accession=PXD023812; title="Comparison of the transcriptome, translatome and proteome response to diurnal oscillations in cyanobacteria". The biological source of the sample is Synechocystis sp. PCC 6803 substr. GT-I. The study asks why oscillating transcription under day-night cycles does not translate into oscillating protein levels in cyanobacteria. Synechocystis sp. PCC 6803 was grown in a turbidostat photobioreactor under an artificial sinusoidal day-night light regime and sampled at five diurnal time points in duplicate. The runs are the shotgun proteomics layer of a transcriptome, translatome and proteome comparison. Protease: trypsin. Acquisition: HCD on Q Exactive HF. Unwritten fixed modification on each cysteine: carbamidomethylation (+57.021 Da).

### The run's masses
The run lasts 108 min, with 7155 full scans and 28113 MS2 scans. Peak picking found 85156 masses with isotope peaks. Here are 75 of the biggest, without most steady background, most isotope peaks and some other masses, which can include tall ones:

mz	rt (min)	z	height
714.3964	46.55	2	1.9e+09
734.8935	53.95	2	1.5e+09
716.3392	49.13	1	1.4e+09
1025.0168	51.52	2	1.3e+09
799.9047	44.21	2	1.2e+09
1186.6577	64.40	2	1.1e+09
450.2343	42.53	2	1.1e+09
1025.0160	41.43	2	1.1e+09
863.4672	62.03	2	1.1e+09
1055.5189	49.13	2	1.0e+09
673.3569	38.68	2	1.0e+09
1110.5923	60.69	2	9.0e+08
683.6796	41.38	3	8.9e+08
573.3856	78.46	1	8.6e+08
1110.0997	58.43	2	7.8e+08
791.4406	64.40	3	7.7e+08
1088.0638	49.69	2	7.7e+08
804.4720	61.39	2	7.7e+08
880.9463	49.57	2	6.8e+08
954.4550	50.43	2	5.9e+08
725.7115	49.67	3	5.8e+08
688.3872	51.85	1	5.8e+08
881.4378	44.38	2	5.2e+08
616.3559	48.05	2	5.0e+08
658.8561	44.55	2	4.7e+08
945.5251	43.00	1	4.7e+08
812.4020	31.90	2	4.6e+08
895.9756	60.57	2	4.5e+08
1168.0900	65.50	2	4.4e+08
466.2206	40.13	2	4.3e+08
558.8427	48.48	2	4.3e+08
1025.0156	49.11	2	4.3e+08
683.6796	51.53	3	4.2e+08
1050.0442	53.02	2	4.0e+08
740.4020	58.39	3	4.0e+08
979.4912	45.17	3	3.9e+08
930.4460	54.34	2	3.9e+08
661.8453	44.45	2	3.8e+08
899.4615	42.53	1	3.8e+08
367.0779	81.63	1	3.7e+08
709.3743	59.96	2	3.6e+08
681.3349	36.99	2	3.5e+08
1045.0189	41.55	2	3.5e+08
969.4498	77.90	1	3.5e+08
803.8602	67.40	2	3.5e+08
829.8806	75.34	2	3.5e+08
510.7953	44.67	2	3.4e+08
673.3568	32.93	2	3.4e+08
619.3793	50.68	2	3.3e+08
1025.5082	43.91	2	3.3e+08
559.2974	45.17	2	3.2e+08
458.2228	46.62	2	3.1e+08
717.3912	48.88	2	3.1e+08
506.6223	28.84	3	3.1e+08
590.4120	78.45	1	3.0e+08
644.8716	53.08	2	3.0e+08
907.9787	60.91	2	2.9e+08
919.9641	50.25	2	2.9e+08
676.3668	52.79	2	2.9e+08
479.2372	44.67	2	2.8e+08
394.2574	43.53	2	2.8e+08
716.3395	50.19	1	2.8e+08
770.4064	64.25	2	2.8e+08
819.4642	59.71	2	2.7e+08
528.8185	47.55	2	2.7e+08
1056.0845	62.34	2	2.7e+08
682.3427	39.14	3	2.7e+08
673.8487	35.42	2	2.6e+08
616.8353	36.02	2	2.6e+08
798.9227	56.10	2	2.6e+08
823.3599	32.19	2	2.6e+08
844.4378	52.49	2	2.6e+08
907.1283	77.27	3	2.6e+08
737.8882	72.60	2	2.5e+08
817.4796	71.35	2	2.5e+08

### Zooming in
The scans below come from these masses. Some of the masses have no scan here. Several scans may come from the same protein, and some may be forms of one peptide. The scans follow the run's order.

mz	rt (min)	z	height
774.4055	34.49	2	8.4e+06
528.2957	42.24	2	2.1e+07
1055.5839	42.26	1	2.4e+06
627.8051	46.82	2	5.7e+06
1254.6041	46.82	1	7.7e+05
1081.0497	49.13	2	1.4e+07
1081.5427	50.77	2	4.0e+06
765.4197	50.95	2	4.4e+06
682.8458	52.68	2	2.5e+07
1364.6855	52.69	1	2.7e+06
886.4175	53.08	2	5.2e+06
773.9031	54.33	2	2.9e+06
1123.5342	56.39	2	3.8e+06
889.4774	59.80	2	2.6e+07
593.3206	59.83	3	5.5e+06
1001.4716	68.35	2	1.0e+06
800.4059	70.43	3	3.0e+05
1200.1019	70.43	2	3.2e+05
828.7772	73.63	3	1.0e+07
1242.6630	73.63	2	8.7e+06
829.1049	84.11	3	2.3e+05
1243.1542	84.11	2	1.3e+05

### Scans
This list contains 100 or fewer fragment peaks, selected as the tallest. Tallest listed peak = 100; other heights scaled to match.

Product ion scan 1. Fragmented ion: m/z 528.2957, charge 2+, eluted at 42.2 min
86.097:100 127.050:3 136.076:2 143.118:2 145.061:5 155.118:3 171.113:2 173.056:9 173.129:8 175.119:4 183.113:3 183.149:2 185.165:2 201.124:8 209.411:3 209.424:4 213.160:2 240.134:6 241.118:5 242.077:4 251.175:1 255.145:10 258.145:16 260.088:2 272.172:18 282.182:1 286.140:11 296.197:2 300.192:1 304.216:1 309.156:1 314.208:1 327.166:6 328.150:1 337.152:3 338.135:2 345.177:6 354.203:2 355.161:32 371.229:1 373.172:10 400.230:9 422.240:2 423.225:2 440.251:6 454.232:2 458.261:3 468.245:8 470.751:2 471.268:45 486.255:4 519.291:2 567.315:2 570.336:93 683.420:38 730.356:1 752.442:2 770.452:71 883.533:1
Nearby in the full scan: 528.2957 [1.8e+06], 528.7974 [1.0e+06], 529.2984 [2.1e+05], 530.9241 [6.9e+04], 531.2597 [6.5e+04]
Best hit: N(+0.98)GLSIVAQPR [0.99]
From: Slr0552 protein (slr0552, Q55514)
Matched peaks:
immonium L/I 86.097
int GL-CO 143.118
a2 145.061
int GL 171.113
b2 173.056
int LS-CO 173.129
y1 175.119
int LS-H2O 183.113
int IV-CO 185.165
int LS 201.124
int IV 213.160
y2-NH3 255.145
a3 258.145
y2 272.172
int SIV-H2O 282.182
b3 286.140
int LSI-H2O 296.197
int SIV 300.192
int LSI 314.208
a4 345.177
b4-H2O 355.161
int GLSI 371.229
b4 373.172
y3 400.230
a5 458.261
b5-H2O 468.245
y4 471.268
b5 486.255
prec-H2O(2+) 519.291
b6-H2O 567.315
y5 570.336
y6 683.420
y7-H2O 752.442
y7 770.452
y8 883.533

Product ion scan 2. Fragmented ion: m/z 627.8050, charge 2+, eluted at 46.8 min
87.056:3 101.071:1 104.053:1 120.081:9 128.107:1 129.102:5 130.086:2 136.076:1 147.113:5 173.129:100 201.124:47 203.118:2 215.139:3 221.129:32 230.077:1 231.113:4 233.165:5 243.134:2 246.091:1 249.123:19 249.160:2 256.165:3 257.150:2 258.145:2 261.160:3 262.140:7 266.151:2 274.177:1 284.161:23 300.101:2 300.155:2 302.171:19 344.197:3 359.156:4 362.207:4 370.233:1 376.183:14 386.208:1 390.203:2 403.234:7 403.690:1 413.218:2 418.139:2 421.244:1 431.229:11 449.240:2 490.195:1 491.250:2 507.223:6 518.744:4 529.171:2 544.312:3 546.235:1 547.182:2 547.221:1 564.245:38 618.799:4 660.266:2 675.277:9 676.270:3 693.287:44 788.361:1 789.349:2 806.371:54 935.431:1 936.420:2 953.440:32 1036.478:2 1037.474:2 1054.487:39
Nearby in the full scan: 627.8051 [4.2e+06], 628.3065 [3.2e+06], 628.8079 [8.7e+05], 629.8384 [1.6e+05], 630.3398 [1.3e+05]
Best hit: SLTFLEGMNDK [0.99]
From: Slr0552 protein (slr0552, Q55514)
Matched peaks:
immonium N 87.056
immonium M 104.053
immonium F 120.081
y1-H2O 129.102
y1-NH3 130.086
y1 147.113
a2 173.129
b2 201.124
int LT 215.139
int TF-CO 221.129
int ND 230.077
int TF-H2O 231.113
int FL-CO 233.165
int LE 243.134
int MN 246.091
int TF 249.123
int FL 261.160
y2 262.140
a3 274.177
b3-H2O 284.161
int LEG 300.155
b3 302.171
int LTF-H2O 344.197
y3-NH3 359.156
int LTF 362.207
y3 376.183
int FLE 390.203
y7(2+) 403.690
int GMND 418.139
a4 421.244
b4-H2O 431.229
b4 449.240
y4-NH3 490.195
int TFLE 491.250
y4 507.223
y9-H2O(2+) 518.744
b5-H2O 544.312
y5-H2O 546.235
y5-NH3 547.221
y5 564.245
prec-H2O(2+) 618.799
y6-H2O 675.277
y6 693.287
y7-H2O 788.361
y7-NH3 789.349
y7 806.371
y8-H2O 935.431
y8-NH3 936.420
y8 953.440
y9-H2O 1036.478
y9-H2O isotope 1037.474
y9 1054.487

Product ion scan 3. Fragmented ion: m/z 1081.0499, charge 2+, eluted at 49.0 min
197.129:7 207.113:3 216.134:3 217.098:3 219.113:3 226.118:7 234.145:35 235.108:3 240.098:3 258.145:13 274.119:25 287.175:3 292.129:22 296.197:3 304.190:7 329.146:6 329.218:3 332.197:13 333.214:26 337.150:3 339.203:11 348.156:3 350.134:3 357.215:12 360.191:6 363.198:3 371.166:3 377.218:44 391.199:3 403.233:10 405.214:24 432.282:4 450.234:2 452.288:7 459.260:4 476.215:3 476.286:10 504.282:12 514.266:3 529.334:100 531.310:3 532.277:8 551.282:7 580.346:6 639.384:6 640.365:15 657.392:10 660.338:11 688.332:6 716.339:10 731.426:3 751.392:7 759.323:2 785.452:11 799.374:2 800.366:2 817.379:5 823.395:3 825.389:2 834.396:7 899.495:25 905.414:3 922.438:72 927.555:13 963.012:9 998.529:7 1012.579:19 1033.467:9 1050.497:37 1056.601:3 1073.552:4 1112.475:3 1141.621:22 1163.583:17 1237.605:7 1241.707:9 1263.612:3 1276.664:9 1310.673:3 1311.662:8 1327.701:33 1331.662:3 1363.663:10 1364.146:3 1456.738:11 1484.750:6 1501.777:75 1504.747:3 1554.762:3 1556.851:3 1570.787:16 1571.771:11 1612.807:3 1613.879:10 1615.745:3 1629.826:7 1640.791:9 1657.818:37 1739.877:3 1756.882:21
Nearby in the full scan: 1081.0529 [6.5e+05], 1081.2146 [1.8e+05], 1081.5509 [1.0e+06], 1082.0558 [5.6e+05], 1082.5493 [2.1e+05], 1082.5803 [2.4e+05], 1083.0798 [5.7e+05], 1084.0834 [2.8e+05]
Best hit: FSGIVSNEWELNQQPVVSK [0.99]
From: Slr0552 protein (slr0552, Q55514)
Matched peaks:
int PV 197.129
a2 207.113
y2-H2O 216.134
b2-H2O 217.098
int QP 226.118
y2 234.145
b2 235.108
int SGI 258.145
b3-H2O 274.119
b3 292.129
int PVV 296.197
y3 333.214
int SGIV 357.215
int NQQ 371.166
a4 377.218
b4 405.214
y4 432.282
a5 476.286
b5 504.282
y5 529.334
y6-H2O 639.384
y6-NH3 640.365
y6 657.392
b7-NH3 688.332
y7 785.452
b8-NH3 817.379
b8 834.396
y8 899.495
y9 1012.579
y10 1141.621
y11-NH3 1310.673
y11 1327.701
y12 1456.738
y13 1570.787
b14-NH3 1615.745
y14-NH3 1640.791
y14 1657.818
y15 1756.882

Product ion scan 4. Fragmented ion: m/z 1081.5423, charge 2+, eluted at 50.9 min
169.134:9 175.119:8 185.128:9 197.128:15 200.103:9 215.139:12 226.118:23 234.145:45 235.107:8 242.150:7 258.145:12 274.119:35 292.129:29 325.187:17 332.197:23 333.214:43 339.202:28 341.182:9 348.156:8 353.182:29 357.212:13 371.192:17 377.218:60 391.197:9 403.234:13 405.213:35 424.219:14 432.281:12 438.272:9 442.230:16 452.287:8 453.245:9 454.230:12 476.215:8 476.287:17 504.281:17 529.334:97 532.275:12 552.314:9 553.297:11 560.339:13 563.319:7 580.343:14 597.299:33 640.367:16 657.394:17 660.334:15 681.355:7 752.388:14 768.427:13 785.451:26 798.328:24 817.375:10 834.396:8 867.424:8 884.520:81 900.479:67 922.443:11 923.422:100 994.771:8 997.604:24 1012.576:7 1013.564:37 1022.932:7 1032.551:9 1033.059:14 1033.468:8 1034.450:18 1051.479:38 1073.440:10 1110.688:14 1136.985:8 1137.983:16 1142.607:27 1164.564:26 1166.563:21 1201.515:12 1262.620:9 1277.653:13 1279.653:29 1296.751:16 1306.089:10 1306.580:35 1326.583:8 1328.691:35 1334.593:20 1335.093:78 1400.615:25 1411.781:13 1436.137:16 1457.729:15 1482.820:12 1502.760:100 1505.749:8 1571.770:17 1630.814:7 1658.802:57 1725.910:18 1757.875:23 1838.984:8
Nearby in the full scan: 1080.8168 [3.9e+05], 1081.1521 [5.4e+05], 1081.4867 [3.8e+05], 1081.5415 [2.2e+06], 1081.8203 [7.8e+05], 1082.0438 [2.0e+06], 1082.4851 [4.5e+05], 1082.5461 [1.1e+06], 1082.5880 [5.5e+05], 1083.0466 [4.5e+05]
Compared with scan 3, this peptide measures about 0.98 Da heavier. Recurring here: that scan's b5, b8, y2, y3, y4, y5, y6 and y7. Moved by the same mass: scan 3's y8 to 900.479, y9 to 1013.564, y10 to 1142.607, y11 to 1328.691, y12 to 1457.729.
Best hit: FSGIVSNEWELN(+0.98)QQPVVSK [0.99]
From: Slr0552 protein (slr0552, Q55514)
Matched peaks:
y2 234.145
b2 235.107
int SGI 258.145
b3-H2O 274.119
b3 292.129
int QPV 325.187
y3 333.214
int SGIV 357.212
a4 377.218
b4 405.213
y4 432.281
int QQPV 453.245
a5 476.287
b5 504.281
y5 529.334
y6-NH3 640.367
y6 657.394
y7-NH3 768.427
y7 785.451
b8-NH3 817.375
b8 834.396
y8 900.479
y9 1013.564
y10 1142.607
y11 1328.691
y12 1457.729
y13 1571.770
y14 1658.802
y15 1757.875

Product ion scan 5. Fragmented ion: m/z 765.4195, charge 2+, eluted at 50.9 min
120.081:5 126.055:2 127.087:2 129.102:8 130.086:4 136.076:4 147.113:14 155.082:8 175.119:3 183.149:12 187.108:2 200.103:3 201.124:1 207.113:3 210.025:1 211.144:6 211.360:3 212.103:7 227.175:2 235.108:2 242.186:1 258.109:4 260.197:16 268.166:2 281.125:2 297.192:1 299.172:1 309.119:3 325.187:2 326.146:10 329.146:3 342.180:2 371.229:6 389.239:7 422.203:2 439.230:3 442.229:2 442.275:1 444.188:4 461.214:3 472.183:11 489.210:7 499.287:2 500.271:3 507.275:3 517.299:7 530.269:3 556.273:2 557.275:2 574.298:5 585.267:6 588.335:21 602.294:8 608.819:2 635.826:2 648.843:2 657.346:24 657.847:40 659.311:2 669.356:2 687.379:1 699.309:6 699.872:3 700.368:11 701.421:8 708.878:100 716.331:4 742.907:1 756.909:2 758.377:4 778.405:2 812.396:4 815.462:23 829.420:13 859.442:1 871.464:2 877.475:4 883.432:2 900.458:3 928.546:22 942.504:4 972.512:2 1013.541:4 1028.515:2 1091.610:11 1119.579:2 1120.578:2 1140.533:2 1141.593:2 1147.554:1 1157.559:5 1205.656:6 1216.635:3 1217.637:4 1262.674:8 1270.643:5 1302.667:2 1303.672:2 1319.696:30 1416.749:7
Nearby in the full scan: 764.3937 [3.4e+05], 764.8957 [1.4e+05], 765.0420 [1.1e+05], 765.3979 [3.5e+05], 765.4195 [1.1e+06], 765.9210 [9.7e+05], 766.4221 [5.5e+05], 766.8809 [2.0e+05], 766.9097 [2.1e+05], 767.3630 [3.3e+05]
Best hit: IPGGNYLNIAQELK [0.99]
From: Glutathione S-transferase (gst1, P74665)
Matched peaks:
int PG-CO 127.087
y1-H2O 129.102
y1-NH3 130.086
immonium Y 136.076
y1 147.113
int PG 155.082
a2 183.149
int AQ 200.103
b2 211.144
int PGG 212.103
y2-H2O 242.186
int QE 258.109
y2 260.197
b3 268.166
a4 297.192
int NIA 299.172
b4 325.187
int PGGN 326.146
int AQE 329.146
y3-H2O 371.229
y3 389.239
b5-NH3 422.203
b5 439.230
int IAQE 442.229
int PGGNY 489.210
y4-H2O 499.287
y4-NH3 500.271
y4 517.299
a6 574.298
b6-NH3 585.267
y5 588.335
b6 602.294
y13-H2O(2+) 699.872
y13-NH3(2+) 700.368
y6 701.421
y13(2+) 708.878
prec-NH3(2+) 756.909
b8-NH3 812.396
y7 815.462
b8 829.420
y8 928.546
b9 942.504
b10 1013.541
y9 1091.610
b11 1141.593
y10 1205.656
y11 1262.674
b12 1270.643
y12-NH3 1302.667
y12-NH3 isotope 1303.672
y12 1319.696
y13 1416.749

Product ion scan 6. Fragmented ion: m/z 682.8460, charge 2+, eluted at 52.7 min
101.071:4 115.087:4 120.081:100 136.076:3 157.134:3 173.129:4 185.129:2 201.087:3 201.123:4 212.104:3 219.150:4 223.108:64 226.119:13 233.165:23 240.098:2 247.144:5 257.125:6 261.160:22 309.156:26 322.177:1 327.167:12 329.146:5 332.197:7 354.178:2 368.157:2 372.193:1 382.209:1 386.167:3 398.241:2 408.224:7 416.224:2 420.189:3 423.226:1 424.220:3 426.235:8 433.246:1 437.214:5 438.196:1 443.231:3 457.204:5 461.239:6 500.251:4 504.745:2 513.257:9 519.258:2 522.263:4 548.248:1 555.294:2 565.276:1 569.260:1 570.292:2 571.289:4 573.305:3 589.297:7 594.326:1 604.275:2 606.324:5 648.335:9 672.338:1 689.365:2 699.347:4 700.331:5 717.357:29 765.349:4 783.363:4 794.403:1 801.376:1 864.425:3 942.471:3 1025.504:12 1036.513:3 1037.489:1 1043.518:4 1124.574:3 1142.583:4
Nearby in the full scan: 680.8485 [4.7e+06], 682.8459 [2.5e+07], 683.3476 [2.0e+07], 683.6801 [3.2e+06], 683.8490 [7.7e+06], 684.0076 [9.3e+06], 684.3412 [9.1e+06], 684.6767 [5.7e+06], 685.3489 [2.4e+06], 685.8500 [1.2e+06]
Best hit: FLAEQQPQTVFG [0.99]
From: Slr0552 protein (slr0552, Q55514)
Matched peaks:
immonium Q 101.071
immonium F 120.081
int LA-CO 157.134
int TV-CO 173.129
int LA 185.129
int AE 201.087
int TV 201.123
int VF-CO 219.150
y2 223.108
int QP 226.119
a2 233.165
int VF 247.144
int QQ 257.125
b2 261.160
int PQT-H2O 309.156
y3 322.177
int PQT 327.167
int AEQ 329.146
b3 332.197
int QQP 354.178
int EQQ-H2O 368.157
int EQQ 386.167
y4 423.226
int PQTV 426.235
a4 433.246
b4-H2O 443.231
int AEQQ 457.204
b4 461.239
b5-H2O 571.289
int PQTVF 573.305
b5 589.297
y6 648.335
a6 689.365
b6-H2O 699.347
b6-NH3 700.331
b6 717.357
b8 942.471
b9-H2O 1025.504
b9 1043.518
b10-H2O 1124.574
b10 1142.583

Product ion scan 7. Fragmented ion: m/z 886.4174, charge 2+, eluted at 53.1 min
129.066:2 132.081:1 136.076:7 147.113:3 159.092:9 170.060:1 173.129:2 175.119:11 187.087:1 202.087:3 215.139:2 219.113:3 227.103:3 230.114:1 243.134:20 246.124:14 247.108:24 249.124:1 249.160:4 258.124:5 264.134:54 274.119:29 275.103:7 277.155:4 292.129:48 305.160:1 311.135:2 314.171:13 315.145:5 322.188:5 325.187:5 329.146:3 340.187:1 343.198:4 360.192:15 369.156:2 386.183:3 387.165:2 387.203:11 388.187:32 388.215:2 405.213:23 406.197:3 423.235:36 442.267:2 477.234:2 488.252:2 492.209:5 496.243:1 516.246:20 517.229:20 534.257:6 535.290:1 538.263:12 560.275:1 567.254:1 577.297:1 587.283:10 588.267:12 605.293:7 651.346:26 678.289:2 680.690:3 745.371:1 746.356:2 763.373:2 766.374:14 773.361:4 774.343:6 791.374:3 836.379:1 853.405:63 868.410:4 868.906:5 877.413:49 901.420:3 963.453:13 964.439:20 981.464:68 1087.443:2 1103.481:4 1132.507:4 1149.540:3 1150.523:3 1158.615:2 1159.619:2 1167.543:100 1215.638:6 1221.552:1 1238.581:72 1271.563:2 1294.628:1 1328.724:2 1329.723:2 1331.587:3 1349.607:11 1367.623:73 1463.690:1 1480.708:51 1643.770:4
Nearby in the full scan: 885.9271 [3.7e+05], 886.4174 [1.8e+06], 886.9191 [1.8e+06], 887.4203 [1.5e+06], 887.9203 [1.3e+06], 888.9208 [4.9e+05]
Best hit: QYIEAWQSDLDTFR [0.99]
From: Slr0552 protein (slr0552, Q55514)
Matched peaks:
immonium Y 136.076
immonium W 159.092
y1 175.119
int IE-CO 215.139
int IE 243.134
int TF 249.124
int YI-CO 249.160
int AW 258.124
a2 264.134
b2-H2O 274.119
b2-NH3 275.103
int YI 277.155
b2 292.129
y2-NH3 305.160
int IEA 314.171
int WQ 315.145
y2 322.188
int EAW-H2O 369.156
int AWQ 386.183
int EAW 387.165
b3-H2O 387.203
b3-NH3 388.187
b3 405.213
int YIE 406.197
y3 423.235
int YIEA 477.234
b4-H2O 516.246
b4-NH3 517.229
b4 534.257
y4 538.263
a5 577.297
b5-H2O 587.283
b5-NH3 588.267
b5 605.293
y5 651.346
a6 763.373
y6 766.374
b6-H2O 773.361
b6-NH3 774.343
b6 791.374
y7-NH3 836.379
y7 853.405
prec-H2O(2+) 877.413
b7-H2O 901.420
y8-H2O 963.453
y8-NH3 964.439
y8 981.464
b9-H2O 1103.481
y9-H2O 1149.540
y9-NH3 1150.523
y9 1167.543
y10-NH3 1221.552
y10 1238.581
b11-H2O 1331.587
b11 1349.607
y11 1367.623
y12-NH3 1463.690
y12 1480.708
y13 1643.770

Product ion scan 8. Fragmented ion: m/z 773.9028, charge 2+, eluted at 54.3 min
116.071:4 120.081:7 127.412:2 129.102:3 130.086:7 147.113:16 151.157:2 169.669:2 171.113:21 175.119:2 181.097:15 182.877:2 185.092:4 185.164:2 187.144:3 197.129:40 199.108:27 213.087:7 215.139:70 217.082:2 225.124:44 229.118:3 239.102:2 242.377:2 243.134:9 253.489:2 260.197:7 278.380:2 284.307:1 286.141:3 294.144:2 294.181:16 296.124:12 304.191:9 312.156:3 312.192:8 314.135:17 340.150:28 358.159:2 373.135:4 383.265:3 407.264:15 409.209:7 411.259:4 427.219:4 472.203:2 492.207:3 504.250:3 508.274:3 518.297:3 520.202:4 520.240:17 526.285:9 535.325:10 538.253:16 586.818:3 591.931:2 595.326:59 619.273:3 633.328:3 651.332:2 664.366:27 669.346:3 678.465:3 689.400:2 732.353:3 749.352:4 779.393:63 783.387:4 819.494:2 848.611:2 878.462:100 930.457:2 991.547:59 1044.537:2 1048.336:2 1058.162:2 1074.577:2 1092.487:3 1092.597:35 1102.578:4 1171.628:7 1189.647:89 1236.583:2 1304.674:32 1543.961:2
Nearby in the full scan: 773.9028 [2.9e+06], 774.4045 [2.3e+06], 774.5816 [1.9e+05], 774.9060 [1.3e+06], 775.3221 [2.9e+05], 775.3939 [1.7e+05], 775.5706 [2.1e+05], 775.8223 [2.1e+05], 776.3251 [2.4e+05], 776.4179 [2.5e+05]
Best hit: ELDPTLVN(+0.98)EQFLK [0.99]
From: Slr0552 protein (slr0552, Q55514)
Matched peaks:
immonium F 120.081
y1-H2O 129.102
y1-NH3 130.086
y1 147.113
int PT-CO 171.113
int PT-H2O 181.097
int DP-CO 185.092
int PT 199.108
int DP 213.087
a2 215.139
b2-H2O 225.124
int LD 229.118
b2 243.134
y2 260.197
int PTL-H2O 294.181
int DPT-H2O 296.124
int PTL 312.192
int DPT 314.135
b3-H2O 340.150
b3 358.159
int N(+0.98)EQ 373.135
y3 407.264
int PTLV 411.259
int LDPT 427.219
int VN(+0.98)EQ 472.203
y4-NH3 518.297
int N(+0.98)EQF 520.202
int PTLVN(+0.98) 526.285
y4 535.325
b5-H2O 538.253
y10-NH3(2+) 586.818
y10(2+) 595.326
b6-H2O 651.332
y5 664.366
b6 669.346
y6 779.393
y7 878.462
y8 991.547
y9-H2O 1074.577
y9 1092.597
y10-H2O 1171.628
y10 1189.647
y11 1304.674

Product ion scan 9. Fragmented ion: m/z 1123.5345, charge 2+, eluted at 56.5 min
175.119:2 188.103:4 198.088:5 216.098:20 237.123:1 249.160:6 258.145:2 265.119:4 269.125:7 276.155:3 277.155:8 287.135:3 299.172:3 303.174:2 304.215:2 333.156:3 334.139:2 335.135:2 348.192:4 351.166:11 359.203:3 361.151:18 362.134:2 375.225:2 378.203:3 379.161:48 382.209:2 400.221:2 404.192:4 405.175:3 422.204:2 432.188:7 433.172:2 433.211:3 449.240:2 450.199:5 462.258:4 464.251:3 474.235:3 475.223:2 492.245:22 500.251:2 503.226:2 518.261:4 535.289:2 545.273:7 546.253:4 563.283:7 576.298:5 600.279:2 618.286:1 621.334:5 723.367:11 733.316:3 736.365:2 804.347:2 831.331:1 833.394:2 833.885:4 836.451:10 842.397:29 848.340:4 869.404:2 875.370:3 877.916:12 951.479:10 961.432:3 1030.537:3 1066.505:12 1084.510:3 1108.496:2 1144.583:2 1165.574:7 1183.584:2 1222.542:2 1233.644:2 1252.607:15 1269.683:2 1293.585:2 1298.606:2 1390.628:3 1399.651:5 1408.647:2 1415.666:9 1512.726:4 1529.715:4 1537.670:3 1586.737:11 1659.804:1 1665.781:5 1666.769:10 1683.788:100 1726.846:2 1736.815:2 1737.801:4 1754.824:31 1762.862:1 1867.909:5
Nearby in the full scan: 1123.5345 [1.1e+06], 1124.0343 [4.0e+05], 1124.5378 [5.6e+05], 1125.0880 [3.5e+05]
Best hit: NTYIAPGNYSVDDIFNSVEK [0.99]
From: Metalloprotease slr1322 (slr1322, P74002)
Matched peaks:
a2 188.103
b2-H2O 198.088
b2 216.098
int TY-CO 237.123
int YI-CO 249.160
y2-H2O 258.145
int TY 265.119
int PGN 269.125
y2 276.155
int YI 277.155
int GNY 335.135
int YIA 348.192
a3 351.166
b3-H2O 361.151
b3-NH3 362.134
y3 375.225
int TYI 378.203
b3 379.161
int PGNY 432.188
int TYIA 449.240
y4 462.258
a4 464.251
b4-H2O 474.235
b4-NH3 475.223
b4 492.245
a5 535.289
b5-H2O 545.273
b5-NH3 546.253
b5 563.283
y5 576.298
int PGNYSV 618.286
y6 723.367
y15-H2O(2+) 833.394
y15-NH3(2+) 833.885
y7 836.451
y15(2+) 842.397
y16-NH3(2+) 869.404
y16(2+) 877.916
y8 951.479
y9 1066.505
y10 1165.574
y11 1252.607
y12 1415.666
y13 1529.715
y14 1586.737
y15-H2O 1665.781
y15-NH3 1666.769
y15 1683.788
y16-H2O 1736.815
y16-NH3 1737.801
y16 1754.824
y17 1867.909

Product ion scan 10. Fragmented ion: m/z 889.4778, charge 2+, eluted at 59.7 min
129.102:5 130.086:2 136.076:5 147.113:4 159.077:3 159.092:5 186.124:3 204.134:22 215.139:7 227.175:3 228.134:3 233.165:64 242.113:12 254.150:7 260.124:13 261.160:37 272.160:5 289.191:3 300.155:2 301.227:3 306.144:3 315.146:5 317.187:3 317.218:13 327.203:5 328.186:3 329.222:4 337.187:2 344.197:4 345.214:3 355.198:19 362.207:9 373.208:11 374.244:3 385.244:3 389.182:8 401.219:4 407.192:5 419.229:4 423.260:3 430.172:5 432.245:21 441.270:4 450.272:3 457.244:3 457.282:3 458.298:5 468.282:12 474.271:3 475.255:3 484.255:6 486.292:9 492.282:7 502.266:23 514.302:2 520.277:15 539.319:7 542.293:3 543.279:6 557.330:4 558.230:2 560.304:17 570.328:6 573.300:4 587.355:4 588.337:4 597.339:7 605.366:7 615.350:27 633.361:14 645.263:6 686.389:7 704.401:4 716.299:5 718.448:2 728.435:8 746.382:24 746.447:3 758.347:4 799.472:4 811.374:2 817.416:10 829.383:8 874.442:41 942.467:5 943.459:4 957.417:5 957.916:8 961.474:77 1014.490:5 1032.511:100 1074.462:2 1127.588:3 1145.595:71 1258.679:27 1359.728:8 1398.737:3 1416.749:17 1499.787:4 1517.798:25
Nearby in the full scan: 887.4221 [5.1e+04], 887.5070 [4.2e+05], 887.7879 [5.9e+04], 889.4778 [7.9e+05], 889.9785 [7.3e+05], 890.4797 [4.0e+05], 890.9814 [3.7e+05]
Best hit: FITGTLLASGAWQDLGK [0.99]
From: Slr0552 protein (slr0552, Q55514)
Matched peaks:
y1-H2O 129.102
y1-NH3 130.086
y1 147.113
int TG 159.077
immonium W 159.092
y2-H2O 186.124
y2 204.134
int IT 215.139
int LL 227.175
a2 233.165
int TGT-H2O 242.113
int ITG-H2O 254.150
int TGT 260.124
b2 261.160
int ITG 272.160
int WQ 315.146
y3 317.218
b3-H2O 344.197
b3 362.207
int ITGT 373.208
int GTLL 385.244
b4-H2O 401.219
b4 419.229
int WQD 430.172
y4 432.245
a5 492.282
b5-H2O 502.266
b5 520.277
y5-H2O 542.293
y5-NH3 543.279
y5 560.304
y11(2+) 573.300
a6 605.366
b6-H2O 615.350
b6 633.361
a7 718.448
b7-H2O 728.435
y6 746.382
b7 746.447
b8-H2O 799.472
y7 817.416
y8 874.442
y9-H2O 943.459
y9 961.474
y10 1032.511
y11-H2O 1127.588
y11 1145.595
y12 1258.679
y13 1359.728
y14-H2O 1398.737
y14 1416.749
y15-H2O 1499.787
y15 1517.798

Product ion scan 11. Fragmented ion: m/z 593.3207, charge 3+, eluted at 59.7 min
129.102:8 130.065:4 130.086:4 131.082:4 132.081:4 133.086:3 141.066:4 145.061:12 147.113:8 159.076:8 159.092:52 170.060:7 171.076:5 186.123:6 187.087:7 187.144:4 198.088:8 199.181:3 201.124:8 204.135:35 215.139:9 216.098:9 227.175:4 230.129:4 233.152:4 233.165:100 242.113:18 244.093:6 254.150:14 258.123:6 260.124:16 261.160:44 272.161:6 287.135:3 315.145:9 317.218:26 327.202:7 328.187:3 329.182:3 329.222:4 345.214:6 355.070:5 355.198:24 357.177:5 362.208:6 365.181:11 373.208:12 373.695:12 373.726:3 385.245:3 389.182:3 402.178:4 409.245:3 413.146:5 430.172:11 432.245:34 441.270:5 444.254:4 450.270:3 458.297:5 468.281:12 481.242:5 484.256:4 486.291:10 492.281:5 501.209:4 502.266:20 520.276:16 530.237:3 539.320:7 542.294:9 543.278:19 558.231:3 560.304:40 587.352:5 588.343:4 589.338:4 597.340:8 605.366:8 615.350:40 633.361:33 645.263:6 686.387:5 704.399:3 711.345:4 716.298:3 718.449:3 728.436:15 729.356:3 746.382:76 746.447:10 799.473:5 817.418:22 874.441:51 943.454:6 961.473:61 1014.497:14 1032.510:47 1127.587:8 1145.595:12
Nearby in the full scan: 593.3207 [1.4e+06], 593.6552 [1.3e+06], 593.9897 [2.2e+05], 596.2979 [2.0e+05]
Same neutral mass as scan 10, at another charge and at about the same time. Shared peaks include scan 10's y4, y5, y6, y7, y8, y9, y10 and y11.
Best hit: FITGTLLASGAWQDLGK [0.99]
From: Slr0552 protein (slr0552, Q55514)
Matched peaks:
y1-H2O 129.102
y1-NH3 130.086
int TG-CO 131.082
int TG-H2O 141.066
int SG 145.061
y1 147.113
int TG 159.076
immonium W 159.092
y2-H2O 186.123
int IT-CO 187.144
int ASG-H2O 198.088
int LL-CO 199.181
y2 204.135
int IT 215.139
int ASG 216.098
int LL 227.175
int AW-CO 230.129
a2 233.165
int TGT-H2O 242.113
int QD 244.093
int ITG-H2O 254.150
int AW 258.123
int TGT 260.124
b2 261.160
int ITG 272.161
int ASGA 287.135
int WQ 315.145
y3 317.218
int LASG 329.182
int QDL 357.177
b3 362.208
y6-NH3(2+) 365.181
int ITGT 373.208
y6(2+) 373.695
int GTLL 385.245
int SGAW 402.178
int WQD 430.172
y4 432.245
y9(2+) 481.242
a5 492.281
int AWQD 501.209
b5-H2O 502.266
b5 520.276
y5-H2O 542.294
y5-NH3 543.278
y5 560.304
a6 605.366
b6-H2O 615.350
b6 633.361
a7 718.449
b7-H2O 728.436
y6-NH3 729.356
y6 746.382
b7 746.447
b8-H2O 799.473
y7 817.418
y8 874.441
y9 961.473
y10-H2O 1014.497
y10 1032.510
y11-H2O 1127.587
y11 1145.595

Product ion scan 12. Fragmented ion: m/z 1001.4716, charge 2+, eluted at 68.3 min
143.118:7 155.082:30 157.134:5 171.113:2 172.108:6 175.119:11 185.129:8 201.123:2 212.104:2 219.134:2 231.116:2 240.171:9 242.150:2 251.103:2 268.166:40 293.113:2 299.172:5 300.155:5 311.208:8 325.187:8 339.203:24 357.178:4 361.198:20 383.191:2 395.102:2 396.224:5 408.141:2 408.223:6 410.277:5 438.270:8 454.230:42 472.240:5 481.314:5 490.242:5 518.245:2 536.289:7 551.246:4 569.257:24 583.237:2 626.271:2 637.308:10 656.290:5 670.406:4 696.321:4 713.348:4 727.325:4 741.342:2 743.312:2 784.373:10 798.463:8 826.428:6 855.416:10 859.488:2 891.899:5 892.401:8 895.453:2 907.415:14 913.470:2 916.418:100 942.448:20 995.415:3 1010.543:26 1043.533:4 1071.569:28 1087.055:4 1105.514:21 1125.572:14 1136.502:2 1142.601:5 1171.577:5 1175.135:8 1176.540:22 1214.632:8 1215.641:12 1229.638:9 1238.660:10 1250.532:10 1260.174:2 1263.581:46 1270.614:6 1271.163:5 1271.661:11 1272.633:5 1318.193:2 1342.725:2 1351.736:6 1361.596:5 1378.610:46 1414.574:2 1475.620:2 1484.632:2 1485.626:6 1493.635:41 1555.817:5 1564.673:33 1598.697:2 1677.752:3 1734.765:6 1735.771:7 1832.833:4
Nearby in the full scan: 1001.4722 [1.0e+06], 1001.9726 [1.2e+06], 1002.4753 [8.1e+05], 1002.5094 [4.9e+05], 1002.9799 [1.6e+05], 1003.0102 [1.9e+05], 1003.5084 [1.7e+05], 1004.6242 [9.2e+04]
Best hit: GIPGLADN(+0.98)SAYSAFFEWR [0.99]
From: Glutathione S-transferase (gst1, P74665)
Matched peaks:
a2 143.118
int PG 155.082
int LA-CO 157.134
b2 171.113
y1 175.119
int LA 185.129
a3 240.171
int GLA 242.150
int YS 251.103
b3 268.166
int LAD 300.155
b4 325.187
int PGLA 339.203
int GLAD 357.178
y2 361.198
a5 410.277
b5 438.270
int PGLAD 454.230
y3 490.242
int PGLADN(+0.98) 569.257
y4 637.308
y5 784.373
y6 855.416
y16-H2O(2+) 907.415
y16(2+) 916.418
y7 942.448
y8 1105.514
y9 1176.540
y10 1263.581
y11 1378.610
y12-H2O 1475.620
y12 1493.635
y13 1564.673
y14 1677.752
y15 1734.765
y15 isotope 1735.771

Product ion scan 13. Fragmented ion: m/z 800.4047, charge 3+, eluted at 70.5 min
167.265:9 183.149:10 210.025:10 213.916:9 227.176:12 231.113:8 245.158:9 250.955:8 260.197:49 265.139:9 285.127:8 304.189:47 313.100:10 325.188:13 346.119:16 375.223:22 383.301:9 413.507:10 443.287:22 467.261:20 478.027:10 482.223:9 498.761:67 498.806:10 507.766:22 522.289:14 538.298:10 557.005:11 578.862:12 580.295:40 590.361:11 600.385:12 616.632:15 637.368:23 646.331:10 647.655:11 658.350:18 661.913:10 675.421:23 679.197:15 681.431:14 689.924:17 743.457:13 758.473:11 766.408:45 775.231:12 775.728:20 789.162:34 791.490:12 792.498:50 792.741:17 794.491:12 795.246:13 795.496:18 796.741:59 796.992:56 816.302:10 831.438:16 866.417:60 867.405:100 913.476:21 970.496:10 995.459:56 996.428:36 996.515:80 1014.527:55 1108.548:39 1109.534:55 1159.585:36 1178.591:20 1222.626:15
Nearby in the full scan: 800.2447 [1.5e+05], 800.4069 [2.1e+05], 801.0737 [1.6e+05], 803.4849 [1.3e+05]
Best hit: APVQAAVEFTYLLEGCQFN(+0.98)LK [0.95]
From: Slr0552 protein (slr0552, Q55514)
Matched peaks:
y2 260.197
int PVQ 325.188
int GCQ 346.119
y3 375.223
b5 467.261
y4 522.289
b6 538.298
b7 637.368
b8 766.408
y7 867.405
b9 913.476
b10-H2O 996.515
b10 1014.527
y9 1109.534
b11-H2O 1159.585
y10 1222.626

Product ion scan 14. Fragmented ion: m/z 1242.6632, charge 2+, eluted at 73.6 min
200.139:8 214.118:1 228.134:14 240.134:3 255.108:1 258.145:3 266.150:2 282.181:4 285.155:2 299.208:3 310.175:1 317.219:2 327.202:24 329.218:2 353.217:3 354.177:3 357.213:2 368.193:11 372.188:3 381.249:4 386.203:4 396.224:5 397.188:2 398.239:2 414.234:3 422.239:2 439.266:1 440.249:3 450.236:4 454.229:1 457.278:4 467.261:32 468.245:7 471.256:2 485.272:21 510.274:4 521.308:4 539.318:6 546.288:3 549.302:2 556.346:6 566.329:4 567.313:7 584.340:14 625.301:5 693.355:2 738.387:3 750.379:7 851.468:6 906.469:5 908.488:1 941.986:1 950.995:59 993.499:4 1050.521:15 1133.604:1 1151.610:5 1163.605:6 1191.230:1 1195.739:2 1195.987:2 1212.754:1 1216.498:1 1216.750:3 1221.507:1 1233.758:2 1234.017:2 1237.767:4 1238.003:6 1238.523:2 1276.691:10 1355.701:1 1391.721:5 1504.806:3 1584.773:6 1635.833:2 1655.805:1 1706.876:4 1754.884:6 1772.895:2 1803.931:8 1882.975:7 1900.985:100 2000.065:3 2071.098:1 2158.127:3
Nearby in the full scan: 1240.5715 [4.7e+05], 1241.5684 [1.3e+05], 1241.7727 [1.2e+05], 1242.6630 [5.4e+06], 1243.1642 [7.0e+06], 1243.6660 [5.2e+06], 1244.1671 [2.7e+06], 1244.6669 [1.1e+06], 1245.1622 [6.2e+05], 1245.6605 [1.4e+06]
Best hit: NLVSAVPPAMLDLLGSGVGFGGDAVK [0.99]
From: Glutathione S-transferase (gst1, P74665)
Matched peaks:
a2 200.139
int GVG 214.118
b2 228.134
int VSA-H2O 240.134
int VSA 258.145
int PPA 266.150
a3 299.208
b3-NH3 310.175
y3 317.219
b3 327.202
int VSAV 357.213
b4-H2O 396.224
int PPAM 397.188
b4 414.234
a5 457.278
b5-H2O 467.261
b5-NH3 468.245
y5-H2O 471.256
b5 485.272
int PPAML 510.274
y6 546.288
a6 556.346
b6-H2O 566.329
b6-NH3 567.313
b6 584.340
int PPAMLD 625.301
y7 693.355
y8 750.379
y10 906.469
y20-H2O(2+) 941.986
y20(2+) 950.995
y11 993.499
y12 1050.521
y13 1163.605
y14 1276.691
y15 1391.721
y16 1504.806
y17 1635.833
y18 1706.876
y19 1803.931
y20-H2O 1882.975
y20 1900.985
y21 2000.065
y22 2071.098
y23 2158.127

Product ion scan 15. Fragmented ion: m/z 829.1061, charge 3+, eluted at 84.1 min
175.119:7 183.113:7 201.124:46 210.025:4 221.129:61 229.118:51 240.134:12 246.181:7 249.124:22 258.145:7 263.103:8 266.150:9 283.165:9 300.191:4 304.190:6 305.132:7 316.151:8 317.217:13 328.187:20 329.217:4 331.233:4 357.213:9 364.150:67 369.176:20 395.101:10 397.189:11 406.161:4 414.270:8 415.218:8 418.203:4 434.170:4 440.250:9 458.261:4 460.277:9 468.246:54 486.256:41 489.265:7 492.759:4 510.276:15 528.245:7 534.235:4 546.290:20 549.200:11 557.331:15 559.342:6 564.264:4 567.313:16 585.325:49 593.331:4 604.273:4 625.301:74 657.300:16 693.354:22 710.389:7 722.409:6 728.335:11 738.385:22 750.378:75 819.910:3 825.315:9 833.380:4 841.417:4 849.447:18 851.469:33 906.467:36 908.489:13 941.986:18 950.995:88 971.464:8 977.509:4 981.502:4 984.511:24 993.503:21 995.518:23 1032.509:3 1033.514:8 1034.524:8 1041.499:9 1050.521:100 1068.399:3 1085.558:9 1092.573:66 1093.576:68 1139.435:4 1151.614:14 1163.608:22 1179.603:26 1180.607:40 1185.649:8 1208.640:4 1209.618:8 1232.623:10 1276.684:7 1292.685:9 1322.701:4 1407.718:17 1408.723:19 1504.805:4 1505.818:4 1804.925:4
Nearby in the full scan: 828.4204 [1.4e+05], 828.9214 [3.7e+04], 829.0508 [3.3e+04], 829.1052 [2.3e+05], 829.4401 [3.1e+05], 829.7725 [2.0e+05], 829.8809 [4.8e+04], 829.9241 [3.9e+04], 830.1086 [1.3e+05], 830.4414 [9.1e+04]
Relative to scan 14, this peptide measures about 0.98 Da heavier. The peaks in common include that scan's y8, y10, y11, y12, y13, y14, y16 and y20(2+). Shifted by that mass: that scan's b2 to 229.118, b3 to 328.187, b4 to 415.218, b5 to 486.256, b6 to 585.325.
Best hit: N(+0.98)LVSAVPPAMLDLLGSGVGFGGDAVK [0.98]
From: Glutathione S-transferase (gst1, P74665)
Matched peaks:
a2 201.124
b2 229.118
int VSA-H2O 240.134
y2 246.181
int VSA 258.145
int PPA 266.150
a3 300.191
y3 317.217
b3 328.187
int VSAV 357.213
int PPAM 397.189
b4 415.218
a5 458.261
b5-H2O 468.246
b5 486.256
y5 489.265
int PPAML 510.276
int PAMLD 528.245
y6 546.290
a6 557.331
b6-H2O 567.313
b6 585.325
int PPAMLD 625.301
y7 693.354
y8 750.378
y9 849.447
y10 906.467
y20-H2O(2+) 941.986
y20(2+) 950.995
b10 981.502
y11 993.503
y12-H2O 1032.509
y12 1050.521
y13 1163.608
y25(2+) 1185.649
b12 1209.618
y14 1276.684
b13 1322.701
y16 1504.805
y16 isotope 1505.818

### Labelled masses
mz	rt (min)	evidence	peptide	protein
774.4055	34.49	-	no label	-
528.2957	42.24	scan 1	N(+0.98)GLSIVAQPR	Slr0552 protein (Q55514)
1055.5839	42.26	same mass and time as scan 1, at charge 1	N(+0.98)GLSIVAQPR	Slr0552 protein (Q55514)
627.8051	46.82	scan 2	SLTFLEGMNDK	Slr0552 protein (Q55514)
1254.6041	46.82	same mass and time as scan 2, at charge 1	SLTFLEGMNDK	Slr0552 protein (Q55514)
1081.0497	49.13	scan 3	FSGIVSNEWELNQQPVVSK	Slr0552 protein (Q55514)
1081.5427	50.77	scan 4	FSGIVSNEWELN(+0.98)QQPVVSK	Slr0552 protein (Q55514)
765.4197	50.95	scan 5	IPGGNYLNIAQELK	gst1
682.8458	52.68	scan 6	FLAEQQPQTVFG	Slr0552 protein (Q55514)
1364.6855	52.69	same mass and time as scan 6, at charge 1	FLAEQQPQTVFG	Slr0552 protein (Q55514)
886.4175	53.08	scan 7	QYIEAWQSDLDTFR	Slr0552 protein (Q55514)
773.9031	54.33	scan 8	ELDPTLVN(+0.98)EQFLK	Slr0552 protein (Q55514)
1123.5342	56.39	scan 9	NTYIAPGNYSVDDIFNSVEK	slr1322
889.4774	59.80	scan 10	FITGTLLASGAWQDLGK	Slr0552 protein (Q55514)
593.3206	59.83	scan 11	FITGTLLASGAWQDLGK	Slr0552 protein (Q55514)
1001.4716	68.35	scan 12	GIPGLADN(+0.98)SAYSAFFEWR	gst1
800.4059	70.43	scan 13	APVQAAVEFTYLLEGCQFN(+0.98)LK	Slr0552 protein (Q55514)
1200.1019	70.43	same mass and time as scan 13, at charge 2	APVQAAVEFTYLLEGCQFN(+0.98)LK	Slr0552 protein (Q55514)
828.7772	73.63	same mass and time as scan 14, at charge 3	NLVSAVPPAMLDLLGSGVGFGGDAVK	gst1
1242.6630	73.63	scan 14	NLVSAVPPAMLDLLGSGVGFGGDAVK	gst1
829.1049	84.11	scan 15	N(+0.98)LVSAVPPAMLDLLGSGVGFGGDAVK	gst1
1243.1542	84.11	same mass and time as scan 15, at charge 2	N(+0.98)LVSAVPPAMLDLLGSGVGFGGDAVK	gst1

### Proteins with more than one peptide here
- Scans 1, 2, 3, 4, 6, 7, 8, 10, 11 and 13: 8 peptides of Slr0552 protein (slr0552, Q55514). These scans cover residues 29-60, 69-89, 135-172, 213-226 and 233-244 of its 244 residues.
- Scans 5, 12, 14 and 15: 3 peptides of Glutathione S-transferase (gst1, P74665). These scans cover residues 134-159, 203-216 and 219-236 of its 271 residues.